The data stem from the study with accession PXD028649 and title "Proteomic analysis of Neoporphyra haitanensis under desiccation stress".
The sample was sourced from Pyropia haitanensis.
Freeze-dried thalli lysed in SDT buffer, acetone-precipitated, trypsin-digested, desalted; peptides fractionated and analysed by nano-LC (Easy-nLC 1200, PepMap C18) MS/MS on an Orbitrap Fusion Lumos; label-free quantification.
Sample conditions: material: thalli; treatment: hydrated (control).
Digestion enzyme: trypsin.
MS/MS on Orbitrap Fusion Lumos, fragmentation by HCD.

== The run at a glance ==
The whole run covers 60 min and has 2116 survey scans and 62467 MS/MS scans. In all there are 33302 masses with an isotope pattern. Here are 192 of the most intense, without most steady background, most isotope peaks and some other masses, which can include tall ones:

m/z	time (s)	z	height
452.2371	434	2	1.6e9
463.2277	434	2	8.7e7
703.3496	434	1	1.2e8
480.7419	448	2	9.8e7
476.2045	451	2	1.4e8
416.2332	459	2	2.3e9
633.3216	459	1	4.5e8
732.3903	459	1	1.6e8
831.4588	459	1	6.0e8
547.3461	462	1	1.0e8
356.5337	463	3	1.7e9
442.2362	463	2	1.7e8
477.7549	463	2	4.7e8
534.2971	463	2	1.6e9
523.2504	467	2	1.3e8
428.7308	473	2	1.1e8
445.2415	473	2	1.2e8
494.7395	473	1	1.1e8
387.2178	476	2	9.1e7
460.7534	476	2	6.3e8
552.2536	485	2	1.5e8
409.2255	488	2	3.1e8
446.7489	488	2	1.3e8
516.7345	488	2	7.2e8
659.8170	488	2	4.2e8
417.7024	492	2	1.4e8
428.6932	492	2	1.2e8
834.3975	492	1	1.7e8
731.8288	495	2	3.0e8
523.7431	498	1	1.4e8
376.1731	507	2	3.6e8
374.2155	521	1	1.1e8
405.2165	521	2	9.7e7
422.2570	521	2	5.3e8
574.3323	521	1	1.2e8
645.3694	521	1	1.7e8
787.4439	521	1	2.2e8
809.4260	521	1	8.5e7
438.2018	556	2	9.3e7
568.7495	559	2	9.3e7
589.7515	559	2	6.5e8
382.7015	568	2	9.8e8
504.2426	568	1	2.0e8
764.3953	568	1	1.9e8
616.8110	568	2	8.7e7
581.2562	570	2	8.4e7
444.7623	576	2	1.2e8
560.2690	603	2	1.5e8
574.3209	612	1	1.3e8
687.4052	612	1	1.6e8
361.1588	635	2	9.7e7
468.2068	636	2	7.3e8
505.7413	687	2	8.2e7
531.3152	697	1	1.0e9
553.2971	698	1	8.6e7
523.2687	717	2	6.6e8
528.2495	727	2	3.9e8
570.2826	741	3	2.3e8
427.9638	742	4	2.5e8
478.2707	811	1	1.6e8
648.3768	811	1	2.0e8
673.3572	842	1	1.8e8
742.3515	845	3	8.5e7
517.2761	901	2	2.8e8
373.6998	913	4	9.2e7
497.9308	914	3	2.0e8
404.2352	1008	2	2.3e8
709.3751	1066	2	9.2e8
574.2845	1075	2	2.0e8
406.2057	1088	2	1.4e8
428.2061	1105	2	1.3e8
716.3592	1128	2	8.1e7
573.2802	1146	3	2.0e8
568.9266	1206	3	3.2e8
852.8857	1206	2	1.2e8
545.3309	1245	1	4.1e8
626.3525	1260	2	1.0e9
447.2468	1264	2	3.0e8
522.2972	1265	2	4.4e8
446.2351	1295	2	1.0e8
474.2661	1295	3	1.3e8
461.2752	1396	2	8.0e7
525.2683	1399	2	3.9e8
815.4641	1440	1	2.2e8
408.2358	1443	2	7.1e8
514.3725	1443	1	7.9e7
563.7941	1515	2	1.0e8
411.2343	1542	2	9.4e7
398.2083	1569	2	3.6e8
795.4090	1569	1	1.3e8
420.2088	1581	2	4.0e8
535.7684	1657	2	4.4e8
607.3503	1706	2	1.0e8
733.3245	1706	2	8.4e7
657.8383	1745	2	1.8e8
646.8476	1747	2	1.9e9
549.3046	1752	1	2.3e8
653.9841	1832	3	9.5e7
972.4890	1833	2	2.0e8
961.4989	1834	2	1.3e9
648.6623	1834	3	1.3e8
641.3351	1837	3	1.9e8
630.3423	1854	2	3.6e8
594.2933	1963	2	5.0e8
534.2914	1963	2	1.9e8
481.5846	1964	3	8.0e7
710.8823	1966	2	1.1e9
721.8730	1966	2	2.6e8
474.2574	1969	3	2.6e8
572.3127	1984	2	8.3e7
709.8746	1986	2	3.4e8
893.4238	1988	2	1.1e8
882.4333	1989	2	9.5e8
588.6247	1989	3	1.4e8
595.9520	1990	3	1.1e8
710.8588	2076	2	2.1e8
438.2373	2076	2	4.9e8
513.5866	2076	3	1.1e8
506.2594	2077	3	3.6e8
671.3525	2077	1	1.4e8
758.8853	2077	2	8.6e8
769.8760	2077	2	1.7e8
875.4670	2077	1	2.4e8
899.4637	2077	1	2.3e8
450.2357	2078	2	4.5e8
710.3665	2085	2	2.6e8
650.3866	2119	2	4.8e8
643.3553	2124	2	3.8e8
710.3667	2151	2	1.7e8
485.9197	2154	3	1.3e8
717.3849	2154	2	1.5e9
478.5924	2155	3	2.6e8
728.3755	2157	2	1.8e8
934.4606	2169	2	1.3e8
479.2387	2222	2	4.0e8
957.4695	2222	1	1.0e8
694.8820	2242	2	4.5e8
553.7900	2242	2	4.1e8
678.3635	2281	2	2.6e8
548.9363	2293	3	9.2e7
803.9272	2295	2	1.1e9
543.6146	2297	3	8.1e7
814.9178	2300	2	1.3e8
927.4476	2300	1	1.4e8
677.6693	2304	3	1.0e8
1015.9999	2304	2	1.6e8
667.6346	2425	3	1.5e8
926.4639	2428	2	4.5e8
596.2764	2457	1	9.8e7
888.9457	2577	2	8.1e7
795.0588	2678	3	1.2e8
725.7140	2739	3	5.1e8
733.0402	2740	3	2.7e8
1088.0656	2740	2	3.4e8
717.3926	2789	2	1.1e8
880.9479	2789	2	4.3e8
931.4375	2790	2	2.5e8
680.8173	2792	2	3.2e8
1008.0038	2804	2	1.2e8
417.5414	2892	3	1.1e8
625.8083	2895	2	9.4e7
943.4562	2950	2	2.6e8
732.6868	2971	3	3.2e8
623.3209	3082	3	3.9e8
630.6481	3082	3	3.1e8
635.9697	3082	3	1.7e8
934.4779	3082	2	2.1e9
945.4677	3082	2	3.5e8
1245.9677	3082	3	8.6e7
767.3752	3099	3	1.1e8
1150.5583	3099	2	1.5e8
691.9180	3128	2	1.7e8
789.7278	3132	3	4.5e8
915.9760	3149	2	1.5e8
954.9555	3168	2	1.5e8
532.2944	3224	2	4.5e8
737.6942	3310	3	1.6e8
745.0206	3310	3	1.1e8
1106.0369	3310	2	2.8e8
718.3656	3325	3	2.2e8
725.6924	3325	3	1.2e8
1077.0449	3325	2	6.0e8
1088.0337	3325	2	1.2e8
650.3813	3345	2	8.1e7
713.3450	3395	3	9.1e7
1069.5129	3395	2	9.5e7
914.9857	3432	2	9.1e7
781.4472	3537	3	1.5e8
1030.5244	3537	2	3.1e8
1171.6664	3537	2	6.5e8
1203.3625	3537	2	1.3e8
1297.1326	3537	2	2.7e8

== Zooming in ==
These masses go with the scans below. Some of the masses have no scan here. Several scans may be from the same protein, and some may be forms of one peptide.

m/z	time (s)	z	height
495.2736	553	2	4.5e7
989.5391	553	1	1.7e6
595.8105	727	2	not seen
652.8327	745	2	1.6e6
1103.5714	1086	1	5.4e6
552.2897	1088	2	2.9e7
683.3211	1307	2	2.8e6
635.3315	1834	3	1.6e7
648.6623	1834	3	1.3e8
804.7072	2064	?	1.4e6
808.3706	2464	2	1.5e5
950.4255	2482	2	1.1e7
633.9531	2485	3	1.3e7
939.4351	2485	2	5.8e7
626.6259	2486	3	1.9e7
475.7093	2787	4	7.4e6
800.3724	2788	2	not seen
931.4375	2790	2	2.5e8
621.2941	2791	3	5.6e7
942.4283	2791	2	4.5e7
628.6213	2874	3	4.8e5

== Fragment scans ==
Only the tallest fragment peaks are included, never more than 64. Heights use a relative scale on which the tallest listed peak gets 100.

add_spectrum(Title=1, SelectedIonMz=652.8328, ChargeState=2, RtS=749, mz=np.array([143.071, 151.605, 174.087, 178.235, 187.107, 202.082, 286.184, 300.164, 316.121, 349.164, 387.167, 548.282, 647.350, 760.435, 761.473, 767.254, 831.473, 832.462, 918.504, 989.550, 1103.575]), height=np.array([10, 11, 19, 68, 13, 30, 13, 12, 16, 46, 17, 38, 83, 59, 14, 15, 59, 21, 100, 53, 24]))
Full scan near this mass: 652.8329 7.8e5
Proposed sequence: NSNASAIVTNSAR (secure)
Source protein: C-phycocyanin beta chain (cpcB, Q1XDB0, Pyropia yezoensis)
Fragment matches:
918.504 y9
647.350 y6
760.435 y7
831.473 y8
989.550 y10
548.282 y5
202.082 b2
1103.575 y11
174.087 a2
387.167 b4
316.121 b3

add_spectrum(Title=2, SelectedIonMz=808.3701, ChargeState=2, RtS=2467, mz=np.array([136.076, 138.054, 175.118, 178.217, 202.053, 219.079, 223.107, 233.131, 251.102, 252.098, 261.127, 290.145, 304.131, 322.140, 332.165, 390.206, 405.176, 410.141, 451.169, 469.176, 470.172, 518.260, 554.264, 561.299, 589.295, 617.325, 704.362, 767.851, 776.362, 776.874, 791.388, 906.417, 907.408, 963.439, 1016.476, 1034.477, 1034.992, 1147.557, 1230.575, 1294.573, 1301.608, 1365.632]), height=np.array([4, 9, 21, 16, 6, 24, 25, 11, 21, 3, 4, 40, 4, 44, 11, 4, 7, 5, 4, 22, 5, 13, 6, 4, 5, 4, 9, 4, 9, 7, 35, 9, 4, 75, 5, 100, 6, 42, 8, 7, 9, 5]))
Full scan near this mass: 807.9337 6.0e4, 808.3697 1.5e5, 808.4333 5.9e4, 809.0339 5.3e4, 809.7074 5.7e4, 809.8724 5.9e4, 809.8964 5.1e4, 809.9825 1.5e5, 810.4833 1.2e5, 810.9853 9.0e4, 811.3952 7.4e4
Proposed sequence: SYAM[Oxidation]IAGDSSVLDDR (secure)
Source protein: C-phycocyanin beta chain (cpcB, Q1XDB0, Pyropia yezoensis)
Fragment matches:
1034.477 y10
963.439 y9
322.140 b3
1147.557 y11
290.145 y2
791.388 y7
223.107 a2
219.079 int(AM[Oxidation])
469.176 b4
175.118 y1
251.102 b2
518.260 y4
233.131 int(M[Oxidation]I-28)
332.165 int(AM[Oxidation]I)
906.417 y8
704.362 y6
405.176 y3
589.295 b6-64
1365.632 y13
1016.476 y10-18
136.076 immonium Y
617.325 y5
451.169 b4-18
304.131 b3-18
261.127 int(M[Oxidation]I)

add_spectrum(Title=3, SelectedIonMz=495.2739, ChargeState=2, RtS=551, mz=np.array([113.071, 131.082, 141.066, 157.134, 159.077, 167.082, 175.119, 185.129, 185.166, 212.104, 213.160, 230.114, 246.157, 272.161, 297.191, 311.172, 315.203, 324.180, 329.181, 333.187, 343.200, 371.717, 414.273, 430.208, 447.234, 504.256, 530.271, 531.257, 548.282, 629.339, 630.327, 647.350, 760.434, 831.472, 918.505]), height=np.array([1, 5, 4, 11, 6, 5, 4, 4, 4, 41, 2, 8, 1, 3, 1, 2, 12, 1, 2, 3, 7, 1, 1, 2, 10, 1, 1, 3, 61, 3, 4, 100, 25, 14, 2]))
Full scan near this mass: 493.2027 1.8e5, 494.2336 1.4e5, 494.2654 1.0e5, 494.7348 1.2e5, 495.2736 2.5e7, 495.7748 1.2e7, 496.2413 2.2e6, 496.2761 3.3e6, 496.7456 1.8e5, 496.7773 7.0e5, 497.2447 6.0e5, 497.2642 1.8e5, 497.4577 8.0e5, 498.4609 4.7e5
Compared with scan 1, this peptide measures about 315.12 Da lighter. The peaks in common include scan 1's y5, y6, y7, y8 and y9.
Proposed sequence: ASAIVTNSAR (secure)
Source protein: C-phycocyanin beta chain (cpcB, Q1XDB0, Pyropia yezoensis)
Fragment matches:
647.350 y6
548.282 y5
212.104 b3-18
760.434 y7
831.472 y8
315.203 a4
157.134 int(AI-28)
447.234 y4
230.114 b3
343.200 b4
159.077 b2
131.082 a2
185.129 int(AI)
630.327 y6-17
175.119 y1
185.166 int(IV-28)
141.066 b2-18
333.187 y3
531.257 y5-17
629.339 y6-18
272.161 int(SAI)
213.160 int(IV)
430.208 y4-17
918.505 y9
530.271 y5-18
371.717 y7-18^2+
246.157 y2
324.180 y6^2+

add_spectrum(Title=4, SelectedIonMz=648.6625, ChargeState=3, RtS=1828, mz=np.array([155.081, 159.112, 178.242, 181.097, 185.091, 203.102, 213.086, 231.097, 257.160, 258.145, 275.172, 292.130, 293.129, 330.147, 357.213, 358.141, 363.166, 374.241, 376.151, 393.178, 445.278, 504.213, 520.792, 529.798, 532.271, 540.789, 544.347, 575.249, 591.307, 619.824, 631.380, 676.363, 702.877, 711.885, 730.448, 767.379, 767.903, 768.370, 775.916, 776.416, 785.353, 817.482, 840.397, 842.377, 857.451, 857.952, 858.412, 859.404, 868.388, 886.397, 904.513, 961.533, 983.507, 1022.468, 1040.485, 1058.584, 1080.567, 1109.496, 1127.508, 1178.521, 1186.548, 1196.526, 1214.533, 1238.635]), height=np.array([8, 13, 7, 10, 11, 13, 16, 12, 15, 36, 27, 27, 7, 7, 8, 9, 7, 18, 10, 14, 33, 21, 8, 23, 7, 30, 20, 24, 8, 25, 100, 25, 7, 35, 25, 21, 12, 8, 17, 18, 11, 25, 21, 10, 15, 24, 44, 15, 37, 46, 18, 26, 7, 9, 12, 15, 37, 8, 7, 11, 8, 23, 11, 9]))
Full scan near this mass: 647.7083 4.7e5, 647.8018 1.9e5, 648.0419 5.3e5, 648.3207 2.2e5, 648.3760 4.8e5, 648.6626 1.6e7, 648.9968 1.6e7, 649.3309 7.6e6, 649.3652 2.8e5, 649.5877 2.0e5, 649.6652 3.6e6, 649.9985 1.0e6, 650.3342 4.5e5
Proposed sequence: no reliable match

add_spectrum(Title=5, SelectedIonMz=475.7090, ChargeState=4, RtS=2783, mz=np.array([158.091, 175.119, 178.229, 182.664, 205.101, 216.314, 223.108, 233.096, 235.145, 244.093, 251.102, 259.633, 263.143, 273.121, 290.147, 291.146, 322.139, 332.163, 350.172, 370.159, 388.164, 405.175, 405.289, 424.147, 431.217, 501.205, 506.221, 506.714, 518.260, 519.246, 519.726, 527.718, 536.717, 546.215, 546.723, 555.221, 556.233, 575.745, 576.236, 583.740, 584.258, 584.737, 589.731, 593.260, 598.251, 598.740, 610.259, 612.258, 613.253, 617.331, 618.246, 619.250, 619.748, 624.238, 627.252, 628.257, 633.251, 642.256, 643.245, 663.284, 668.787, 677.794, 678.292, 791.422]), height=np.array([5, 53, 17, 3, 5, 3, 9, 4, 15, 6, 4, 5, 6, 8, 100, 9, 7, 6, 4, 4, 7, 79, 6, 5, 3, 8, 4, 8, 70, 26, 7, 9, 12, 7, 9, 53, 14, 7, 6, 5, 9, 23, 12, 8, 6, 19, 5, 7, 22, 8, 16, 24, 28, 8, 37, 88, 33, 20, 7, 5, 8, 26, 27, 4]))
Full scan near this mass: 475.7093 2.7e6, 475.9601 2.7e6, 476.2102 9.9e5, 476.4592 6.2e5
Against scan 2, this peptide measures about 284.08 Da heavier. Recurring here: scan 2's y1, y2, y3, y4 and y5.
Proposed sequence: YVSYAMIAGDSSVLDDR, carrying a calcium ion in place of two protons (+37.947 Da) at an undetermined site (probable)
Source protein: C-phycocyanin beta chain (cpcB, Q1XDB0, Pyropia yezoensis)
Fragment matches:
290.147 y2
405.175 y3
518.260 y4
175.119 y1
235.145 a2
536.717 y10^2+
584.258 y11-18^2+
527.718 y10-18^2+
223.108 int(SY-28)
617.331 y5
501.205 y9^2+
273.121 y2-17
593.260 y11^2+
322.139 int(SYA)
332.163 b3-18
263.143 b2
259.633 y4^2+
158.091 y1-17
350.172 b3
251.102 int(SY)

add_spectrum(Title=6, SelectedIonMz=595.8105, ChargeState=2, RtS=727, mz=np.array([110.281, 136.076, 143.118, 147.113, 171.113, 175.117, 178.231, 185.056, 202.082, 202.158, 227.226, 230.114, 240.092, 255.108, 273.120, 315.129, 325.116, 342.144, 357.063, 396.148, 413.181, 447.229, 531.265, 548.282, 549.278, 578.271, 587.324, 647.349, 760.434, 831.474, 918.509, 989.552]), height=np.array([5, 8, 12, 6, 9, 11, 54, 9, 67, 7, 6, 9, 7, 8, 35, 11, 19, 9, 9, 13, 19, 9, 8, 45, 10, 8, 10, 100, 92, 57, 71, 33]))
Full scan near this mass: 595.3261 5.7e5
Against scan 1, the neutral mass is about 114.04 Da lighter. Recurring here: that scan's y5, y6, y7, y8, y9 and y10. Moved by the same mass: that scan's b3 to 202.082 (b2 here), b4 to 273.120 (b3 here).
Proposed sequence: SNASAIVTNSAR (secure)
Source protein: C-phycocyanin beta chain (cpcB, Q1XDB0, Pyropia yezoensis)
Fragment matches:
647.349 y6
760.434 y7
918.509 y9
202.082 b2
831.474 y8
548.282 y5
273.120 b3
989.552 y10
413.181 b5-18
175.117 y1
342.144 b4-18
185.056 b2-17
447.229 y4
230.114 int(ASA)
255.108 b3-18

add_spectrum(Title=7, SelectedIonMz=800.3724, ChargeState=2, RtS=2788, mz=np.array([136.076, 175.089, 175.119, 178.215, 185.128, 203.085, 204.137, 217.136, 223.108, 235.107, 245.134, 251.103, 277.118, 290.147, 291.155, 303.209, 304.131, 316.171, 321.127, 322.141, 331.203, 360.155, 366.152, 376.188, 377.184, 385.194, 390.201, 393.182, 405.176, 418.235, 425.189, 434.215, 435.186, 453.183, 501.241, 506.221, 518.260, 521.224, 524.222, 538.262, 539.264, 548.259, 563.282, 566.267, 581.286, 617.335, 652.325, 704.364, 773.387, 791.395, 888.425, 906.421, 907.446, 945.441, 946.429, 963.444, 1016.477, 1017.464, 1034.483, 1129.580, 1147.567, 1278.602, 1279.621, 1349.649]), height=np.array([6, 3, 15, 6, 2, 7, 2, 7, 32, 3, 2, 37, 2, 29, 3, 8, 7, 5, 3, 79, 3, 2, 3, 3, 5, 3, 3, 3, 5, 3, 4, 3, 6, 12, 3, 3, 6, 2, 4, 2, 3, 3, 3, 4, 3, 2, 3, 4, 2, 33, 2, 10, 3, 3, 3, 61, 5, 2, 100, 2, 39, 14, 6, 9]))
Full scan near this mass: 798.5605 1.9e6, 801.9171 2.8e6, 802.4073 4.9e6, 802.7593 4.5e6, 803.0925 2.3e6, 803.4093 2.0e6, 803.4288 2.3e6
Against scan 2, this peptide measures about 16.00 Da lighter. Shared peaks include scan 2's y4, y5, y6, y7, y8, y9, y10 and y11. Moved by the same mass: that scan's b4 to 453.183, y13 to 1349.649.
Proposed sequence: SYAMIAGDSSVLDDR (secure)
Source protein: C-phycocyanin beta chain (cpcB, Q1XDB0, Pyropia yezoensis)
Fragment matches:
1034.483 y10
322.141 b3
963.444 y9
1147.567 y11
251.103 b2
791.395 y7
223.108 a2
290.147 y2
175.119 y1
1278.602 y12
453.183 b4
906.421 y8
1349.649 y13
203.085 int(AM)
304.131 b3-18
217.136 int(MI-28)
136.076 immonium Y
518.260 y4
1016.477 y10-18
316.171 int(AMI)
405.176 y3
704.364 y6
566.267 b5
425.189 a4
945.441 y9-18
175.089 int(AM-28)
548.259 b5-18
366.152 int(YAM)
773.387 y7-18
245.134 int(MI)
617.335 y5
185.128 int(IA)
1017.464 y10-17

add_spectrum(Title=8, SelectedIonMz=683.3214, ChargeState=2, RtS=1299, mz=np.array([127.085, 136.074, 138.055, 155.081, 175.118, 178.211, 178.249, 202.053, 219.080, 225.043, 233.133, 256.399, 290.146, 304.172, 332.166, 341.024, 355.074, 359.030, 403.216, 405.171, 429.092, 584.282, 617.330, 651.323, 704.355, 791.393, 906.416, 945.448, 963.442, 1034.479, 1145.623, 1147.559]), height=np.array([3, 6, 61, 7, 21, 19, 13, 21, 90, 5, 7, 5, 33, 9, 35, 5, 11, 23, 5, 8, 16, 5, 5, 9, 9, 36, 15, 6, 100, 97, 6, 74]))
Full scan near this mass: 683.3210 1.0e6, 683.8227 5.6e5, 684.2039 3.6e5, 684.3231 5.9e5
Relative to scan 2, this peptide measures about 250.10 Da lighter. The peaks in common include scan 2's y3, y5, y6, y7, y8, y9, y10 and y11. Shifted by that mass: scan 2's b4 to 219.080 (b2 here).
Proposed sequence: AM[Oxidation]IAGDSSVLDDR (secure)
Source protein: C-phycocyanin beta chain (cpcB, Q1XDB0, Pyropia yezoensis)
Fragment matches:
963.442 y9
1034.479 y10
219.080 b2
1147.559 y11
791.393 y7
332.166 b3
290.146 y2
175.118 y1
906.416 y8
704.355 y6
304.172 a3
651.323 prec-64^2+
405.171 y3
155.081 b2-64
617.330 y5

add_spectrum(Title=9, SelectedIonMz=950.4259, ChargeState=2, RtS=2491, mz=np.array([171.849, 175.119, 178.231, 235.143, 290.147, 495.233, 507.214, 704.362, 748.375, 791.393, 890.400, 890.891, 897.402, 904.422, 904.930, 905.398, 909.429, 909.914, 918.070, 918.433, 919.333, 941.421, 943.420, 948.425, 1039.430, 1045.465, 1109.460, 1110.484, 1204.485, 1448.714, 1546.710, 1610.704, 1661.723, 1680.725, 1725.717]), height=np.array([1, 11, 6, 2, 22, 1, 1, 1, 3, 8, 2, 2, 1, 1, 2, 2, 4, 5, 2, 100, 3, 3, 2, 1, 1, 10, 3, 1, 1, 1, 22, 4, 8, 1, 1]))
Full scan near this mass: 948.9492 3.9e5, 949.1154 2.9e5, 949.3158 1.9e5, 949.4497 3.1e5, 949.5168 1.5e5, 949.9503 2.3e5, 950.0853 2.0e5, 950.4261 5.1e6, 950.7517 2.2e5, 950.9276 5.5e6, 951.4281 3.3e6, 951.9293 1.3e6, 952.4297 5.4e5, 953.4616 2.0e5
Proposed sequence: YVSYAM[Oxidation]IAGDSSVLDDR + a sodium ion in place of a proton (+21.982 Da) (site open) (uncertain)
Source protein: C-phycocyanin beta chain (cpcB, Q1XDB0, Pyropia yezoensis), if the peptide is right
Fragment matches:
918.433 prec-64^2+
290.147 y2
1546.710 b15-64
175.119 y1
1045.465 b10-64
1661.723 b16-64
791.393 y7
1610.704 b15
1109.460 b10
941.421 prec-18^2+
235.143 a2
1725.717 b16
704.362 y6
1039.430 y10-17

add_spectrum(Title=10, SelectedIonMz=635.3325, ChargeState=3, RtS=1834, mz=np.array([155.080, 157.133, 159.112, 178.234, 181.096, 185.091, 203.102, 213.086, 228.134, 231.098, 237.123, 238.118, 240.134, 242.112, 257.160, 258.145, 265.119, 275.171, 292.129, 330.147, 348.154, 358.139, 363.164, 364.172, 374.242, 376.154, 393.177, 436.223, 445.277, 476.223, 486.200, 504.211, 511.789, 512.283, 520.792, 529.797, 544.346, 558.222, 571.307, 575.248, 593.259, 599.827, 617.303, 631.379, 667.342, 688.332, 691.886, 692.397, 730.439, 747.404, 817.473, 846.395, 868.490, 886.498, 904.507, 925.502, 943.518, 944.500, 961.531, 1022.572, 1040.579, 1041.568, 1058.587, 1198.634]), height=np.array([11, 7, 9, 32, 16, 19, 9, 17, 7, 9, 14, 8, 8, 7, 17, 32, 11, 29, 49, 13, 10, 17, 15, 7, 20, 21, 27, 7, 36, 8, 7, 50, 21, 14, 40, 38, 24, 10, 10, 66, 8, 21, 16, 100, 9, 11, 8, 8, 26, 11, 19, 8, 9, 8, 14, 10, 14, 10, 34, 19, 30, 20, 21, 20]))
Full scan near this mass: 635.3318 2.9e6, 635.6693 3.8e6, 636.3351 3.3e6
Proposed sequence: ETYQALGT[Dehydrated]PGSSVSVAVQK (favoured); ETYQALGTPGS[Dehydrated]SVSVAVQK (outside chance)
The fragments leave the site open.
Source protein: C-phycocyanin beta chain (cpcB, Q1XDB0, Pyropia yezoensis)
Fragment matches, taking the likeliest candidate:
631.379 y6
575.248 b5-18
504.211 b4-18
292.129 int(YQ)
520.792 y11-18^2+
529.797 y11^2+
445.277 y4
961.531 y10
258.145 y2-17
1040.579 y11-18
275.171 y2
393.177 int(TYQ)
730.439 y7
544.346 y5
376.154 b3-18
1058.587 y11
599.827 y13^2+
1041.568 y11-17
374.242 y3
1198.634 y13
817.473 y8
213.086 b2-18
257.160 y2-18
181.096 int(T[Dehydrated]P)
363.164 int(YQA)
943.518 y10-18
904.507 y9
237.123 int(TY-28)
747.404 y16-17^2+
688.332 b6-18
155.080 int(PG)
265.119 int(TY)
571.307 y12^2+
944.500 y10-17
203.102 a2
231.098 b2
238.118 int(GT[Dehydrated]P)
886.498 y9-18
846.395 b8
691.886 y15^2+
593.259 b5
242.112 int(PGS)
228.134 int(VQ)

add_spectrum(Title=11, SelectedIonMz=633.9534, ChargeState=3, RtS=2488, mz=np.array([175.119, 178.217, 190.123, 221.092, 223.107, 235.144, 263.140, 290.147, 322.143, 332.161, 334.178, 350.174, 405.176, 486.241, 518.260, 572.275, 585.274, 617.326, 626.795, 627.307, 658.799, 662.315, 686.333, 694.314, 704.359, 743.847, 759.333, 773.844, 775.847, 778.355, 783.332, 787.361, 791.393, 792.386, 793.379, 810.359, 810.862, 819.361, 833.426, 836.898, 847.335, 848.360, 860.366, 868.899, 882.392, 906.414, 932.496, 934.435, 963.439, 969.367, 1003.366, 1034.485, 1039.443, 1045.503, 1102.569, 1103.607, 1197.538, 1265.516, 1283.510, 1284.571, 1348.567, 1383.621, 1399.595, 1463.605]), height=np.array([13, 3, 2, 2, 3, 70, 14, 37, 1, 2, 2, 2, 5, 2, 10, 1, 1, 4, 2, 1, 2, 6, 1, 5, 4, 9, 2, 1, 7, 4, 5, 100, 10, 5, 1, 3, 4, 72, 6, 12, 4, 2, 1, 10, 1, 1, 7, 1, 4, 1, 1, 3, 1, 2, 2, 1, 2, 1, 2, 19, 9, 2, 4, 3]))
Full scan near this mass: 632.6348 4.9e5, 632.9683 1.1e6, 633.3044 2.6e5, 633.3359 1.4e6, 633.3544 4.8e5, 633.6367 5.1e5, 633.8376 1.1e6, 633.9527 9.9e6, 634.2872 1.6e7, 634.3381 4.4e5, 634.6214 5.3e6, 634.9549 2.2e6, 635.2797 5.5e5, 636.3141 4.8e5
Proposed sequence: unknown

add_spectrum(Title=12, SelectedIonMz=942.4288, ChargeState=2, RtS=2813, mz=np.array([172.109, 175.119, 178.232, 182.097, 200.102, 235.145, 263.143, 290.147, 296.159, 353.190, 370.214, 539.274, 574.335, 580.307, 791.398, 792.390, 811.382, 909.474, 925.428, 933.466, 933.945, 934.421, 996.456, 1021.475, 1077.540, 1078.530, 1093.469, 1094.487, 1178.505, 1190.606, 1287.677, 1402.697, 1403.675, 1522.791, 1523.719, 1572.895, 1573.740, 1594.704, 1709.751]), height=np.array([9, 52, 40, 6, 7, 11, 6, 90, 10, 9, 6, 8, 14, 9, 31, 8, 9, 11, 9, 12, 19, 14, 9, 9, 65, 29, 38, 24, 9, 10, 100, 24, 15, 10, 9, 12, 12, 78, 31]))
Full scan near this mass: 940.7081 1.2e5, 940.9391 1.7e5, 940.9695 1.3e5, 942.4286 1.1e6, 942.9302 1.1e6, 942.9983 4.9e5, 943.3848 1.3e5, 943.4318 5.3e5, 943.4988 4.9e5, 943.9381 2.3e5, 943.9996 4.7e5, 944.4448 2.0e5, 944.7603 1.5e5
Proposed sequence: none found

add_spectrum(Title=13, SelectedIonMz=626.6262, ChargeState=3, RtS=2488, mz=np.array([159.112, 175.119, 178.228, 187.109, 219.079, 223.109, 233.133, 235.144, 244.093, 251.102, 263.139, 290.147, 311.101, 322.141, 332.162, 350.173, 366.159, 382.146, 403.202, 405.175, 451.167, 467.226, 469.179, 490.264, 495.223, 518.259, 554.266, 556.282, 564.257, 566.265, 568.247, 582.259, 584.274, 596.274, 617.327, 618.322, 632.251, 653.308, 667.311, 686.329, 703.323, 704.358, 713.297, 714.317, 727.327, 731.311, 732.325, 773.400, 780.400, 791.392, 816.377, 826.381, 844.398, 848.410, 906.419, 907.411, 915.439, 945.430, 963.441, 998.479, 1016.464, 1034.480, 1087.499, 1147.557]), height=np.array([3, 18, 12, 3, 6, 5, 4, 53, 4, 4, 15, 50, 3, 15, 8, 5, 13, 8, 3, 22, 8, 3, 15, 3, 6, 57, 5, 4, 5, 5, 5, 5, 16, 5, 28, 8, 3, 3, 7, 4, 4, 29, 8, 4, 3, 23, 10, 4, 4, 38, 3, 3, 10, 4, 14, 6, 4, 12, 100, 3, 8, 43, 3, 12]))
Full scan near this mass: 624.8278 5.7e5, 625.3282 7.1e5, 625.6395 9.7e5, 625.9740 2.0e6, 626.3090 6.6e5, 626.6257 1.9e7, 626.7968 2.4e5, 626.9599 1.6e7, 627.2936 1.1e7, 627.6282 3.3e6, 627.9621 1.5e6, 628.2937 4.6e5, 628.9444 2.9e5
Against scan 2, the neutral mass is about 262.13 Da heavier. Recurring here: scan 2's y4, y5, y6, y7, y8, y9, y10 and y11. Moved by the same mass: scan 2's b3 to 584.274 (b5 here), b4 to 731.311 (b6 here).
Proposed sequence: YVSYAM[Oxidation]IAGDSSVLDDR (secure)
Source protein: C-phycocyanin beta chain (cpcB, Q1XDB0, Pyropia yezoensis)
Fragment matches:
963.441 y9
518.259 y4
235.144 a2
290.147 y2
1034.480 y10
791.392 y7
704.358 y6
617.327 y5
731.311 b6
405.175 y3
175.119 y1
584.274 b5
469.179 int(SYAM[Oxidation])
263.139 b2
322.141 int(SYA)
906.419 y8
1147.557 y11
945.430 y9-18
844.398 b7
332.162 b3-18
1016.464 y10-18
713.297 b6-18
382.146 int(YAM[Oxidation])
667.311 b6-64
219.079 int(AM[Oxidation])
495.223 b4-18
223.109 int(SY-28)
566.265 b5-18
350.173 b3
915.439 b8
780.400 b7-64
251.102 int(SY)
556.282 a5
244.093 int(AGD)
159.112 int(VS-28)
826.381 b7-18
403.202 int(AM[Oxidation]IA)
187.109 int(VS)

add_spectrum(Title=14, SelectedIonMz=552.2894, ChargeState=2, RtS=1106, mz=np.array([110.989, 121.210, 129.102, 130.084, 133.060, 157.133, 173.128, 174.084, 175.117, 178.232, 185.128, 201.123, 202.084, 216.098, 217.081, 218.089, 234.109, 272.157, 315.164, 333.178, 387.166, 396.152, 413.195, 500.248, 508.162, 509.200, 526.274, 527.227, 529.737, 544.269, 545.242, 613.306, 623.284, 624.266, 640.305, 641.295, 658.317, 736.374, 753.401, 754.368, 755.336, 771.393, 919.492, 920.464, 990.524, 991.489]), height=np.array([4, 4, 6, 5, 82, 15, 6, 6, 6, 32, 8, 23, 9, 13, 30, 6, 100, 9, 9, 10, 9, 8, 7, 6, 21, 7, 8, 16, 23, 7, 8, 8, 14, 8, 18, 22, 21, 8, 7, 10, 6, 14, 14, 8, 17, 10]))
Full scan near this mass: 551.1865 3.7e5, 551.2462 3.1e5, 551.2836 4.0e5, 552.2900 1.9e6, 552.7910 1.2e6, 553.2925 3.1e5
Proposed sequence: INSNASAIVTN (secure)
Source protein: C-phycocyanin beta chain (cpcB, Q1XDB0, Pyropia yezoensis)
Fragment matches:
234.109 y2
133.060 y1
217.081 y2-17
201.123 int(VT)
641.295 b7-17
658.317 b7
640.305 b7-18
157.133 int(AI-28)
771.393 b8
216.098 y2-18
333.178 y3
754.368 b8-17
315.164 b3
202.084 int(NS)
185.128 int(AI)
753.401 b8-18
500.248 b5
173.128 int(VT-28)

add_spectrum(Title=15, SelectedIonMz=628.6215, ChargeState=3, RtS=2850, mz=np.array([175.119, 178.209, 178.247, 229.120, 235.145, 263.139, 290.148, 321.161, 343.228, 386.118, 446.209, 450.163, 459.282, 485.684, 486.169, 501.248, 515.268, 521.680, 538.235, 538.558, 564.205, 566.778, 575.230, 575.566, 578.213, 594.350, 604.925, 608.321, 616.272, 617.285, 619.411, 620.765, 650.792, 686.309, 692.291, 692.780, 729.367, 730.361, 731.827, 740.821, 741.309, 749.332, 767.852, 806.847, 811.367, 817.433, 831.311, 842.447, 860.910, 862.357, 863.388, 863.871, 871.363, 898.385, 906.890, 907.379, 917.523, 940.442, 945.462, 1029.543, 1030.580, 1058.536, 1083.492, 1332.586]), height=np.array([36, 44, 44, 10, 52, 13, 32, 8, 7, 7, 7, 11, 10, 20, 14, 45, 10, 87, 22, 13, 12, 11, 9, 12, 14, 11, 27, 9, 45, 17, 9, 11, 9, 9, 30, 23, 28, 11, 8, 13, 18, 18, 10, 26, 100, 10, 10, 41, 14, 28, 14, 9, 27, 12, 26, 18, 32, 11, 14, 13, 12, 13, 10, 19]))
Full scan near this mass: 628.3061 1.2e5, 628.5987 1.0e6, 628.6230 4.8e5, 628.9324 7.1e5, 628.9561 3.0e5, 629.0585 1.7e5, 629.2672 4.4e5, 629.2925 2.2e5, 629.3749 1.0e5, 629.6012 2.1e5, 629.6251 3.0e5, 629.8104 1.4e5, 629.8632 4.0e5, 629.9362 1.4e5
Proposed sequence: YVSYAMIAGDSSVLDDR plus a sodium ion in place of a proton (+21.982 Da), site not determined (outside chance)
Source protein: C-phycocyanin beta chain (cpcB, Q1XDB0, Pyropia yezoensis), if the peptide is right
Fragment matches:
811.367 y15^2+
235.145 a2
175.119 y1
290.148 y2
860.910 y16^2+
263.139 b2
767.852 y14^2+
686.309 y13^2+
650.792 y12^2+

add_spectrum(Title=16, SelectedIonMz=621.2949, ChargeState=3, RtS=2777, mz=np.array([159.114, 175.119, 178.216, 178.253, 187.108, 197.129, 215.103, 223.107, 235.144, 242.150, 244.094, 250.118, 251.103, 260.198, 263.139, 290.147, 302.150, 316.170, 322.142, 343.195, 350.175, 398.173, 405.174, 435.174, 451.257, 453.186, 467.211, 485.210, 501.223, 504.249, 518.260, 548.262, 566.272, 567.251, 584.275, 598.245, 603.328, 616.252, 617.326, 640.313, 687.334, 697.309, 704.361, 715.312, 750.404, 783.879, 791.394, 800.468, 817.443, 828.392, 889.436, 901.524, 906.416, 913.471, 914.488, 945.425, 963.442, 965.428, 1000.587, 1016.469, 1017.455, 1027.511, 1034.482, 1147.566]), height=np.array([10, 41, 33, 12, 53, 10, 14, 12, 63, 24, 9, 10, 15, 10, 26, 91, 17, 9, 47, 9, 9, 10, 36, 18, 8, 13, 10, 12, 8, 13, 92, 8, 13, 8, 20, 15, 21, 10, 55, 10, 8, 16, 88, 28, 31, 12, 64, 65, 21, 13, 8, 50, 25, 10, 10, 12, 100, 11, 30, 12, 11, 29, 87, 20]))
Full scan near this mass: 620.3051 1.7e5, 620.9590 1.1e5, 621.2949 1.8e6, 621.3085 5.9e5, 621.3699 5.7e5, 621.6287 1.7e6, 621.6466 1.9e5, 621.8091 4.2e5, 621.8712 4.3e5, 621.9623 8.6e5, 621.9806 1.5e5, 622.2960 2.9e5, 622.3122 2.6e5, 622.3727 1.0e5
Compared with scan 13, this peptide measures about 15.99 Da lighter. Recurring here: that scan's y4, y5, y6, y7, y8, y9, y10 and y11. Shifted by that mass: scan 13's b6 to 715.312, b7 to 828.392.
Proposed sequence: YVSYAMIAGDSSVLDDR (secure)
Source protein: C-phycocyanin beta chain (cpcB, Q1XDB0, Pyropia yezoensis)
Fragment matches:
963.442 y9
518.260 y4
290.147 y2
704.361 y6
1034.482 y10
791.394 y7
235.144 a2
617.326 y5
187.108 int(VS)
322.142 int(SYA)
175.119 y1
405.174 y3
715.312 b6
263.139 b2
906.416 y8
242.150 int(IAG)
1147.566 y11
584.275 b5
697.309 b6-18
251.103 int(SY)
566.272 b5-18
828.392 b7
945.425 y9-18
1016.469 y10-18
223.107 int(SY-28)
1017.455 y10-17
159.114 int(VS-28)
244.094 int(AGD)
350.175 b3
316.170 int(AMI)
687.334 y6-17
501.223 y4-17

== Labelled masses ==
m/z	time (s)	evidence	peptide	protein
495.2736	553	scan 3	ASAIVTNSAR	cpcB
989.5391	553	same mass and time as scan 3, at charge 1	ASAIVTNSAR	cpcB
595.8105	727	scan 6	SNASAIVTNSAR	cpcB
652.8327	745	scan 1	NSNASAIVTNSAR	cpcB
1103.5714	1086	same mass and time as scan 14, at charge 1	INSNASAIVTN	cpcB
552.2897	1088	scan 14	INSNASAIVTN	cpcB
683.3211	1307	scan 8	AM[Oxidation]IAGDSSVLDDR	cpcB
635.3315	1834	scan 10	ETYQALGT[Dehydrated]PGSSVSVAVQK (site uncertain)	cpcB
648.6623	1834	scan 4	unlabelled	-
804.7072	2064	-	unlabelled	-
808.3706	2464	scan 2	SYAM[Oxidation]IAGDSSVLDDR	cpcB
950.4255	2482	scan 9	YVSYAM[Oxidation]IAGDSSVLDDR, carrying a sodium ion in place of a proton (+21.982 Da) at an undetermined site (only a guess)	cpcB, if the peptide is right
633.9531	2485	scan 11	unlabelled	-
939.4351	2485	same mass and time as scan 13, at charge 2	YVSYAM[Oxidation]IAGDSSVLDDR	cpcB
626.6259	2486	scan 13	YVSYAM[Oxidation]IAGDSSVLDDR	cpcB
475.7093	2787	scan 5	YVSYAMIAGDSSVLDDR with a calcium ion in place of two protons (+37.947 Da); the site is not settled	cpcB
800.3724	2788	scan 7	SYAMIAGDSSVLDDR	cpcB
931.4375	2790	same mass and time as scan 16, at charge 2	YVSYAMIAGDSSVLDDR	cpcB
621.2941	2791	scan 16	YVSYAMIAGDSSVLDDR	cpcB
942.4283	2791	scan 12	unlabelled	-
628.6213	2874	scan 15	YVSYAMIAGDSSVLDDR with a sodium ion in place of a proton (+21.982 Da); the site is not settled (only a guess)	cpcB, if the peptide is right

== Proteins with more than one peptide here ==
- Scans 1, 2, 3, 5, 6, 7, 8, 10, 13, 14 and 16: 8 peptides of C-phycocyanin beta chain (cpcB, Q1XDB0, Pyropia yezoensis). These scans cover residues 44-57, 92-108 and 115-133 of its 172 residues. Scans 9 and 15 may belong here too.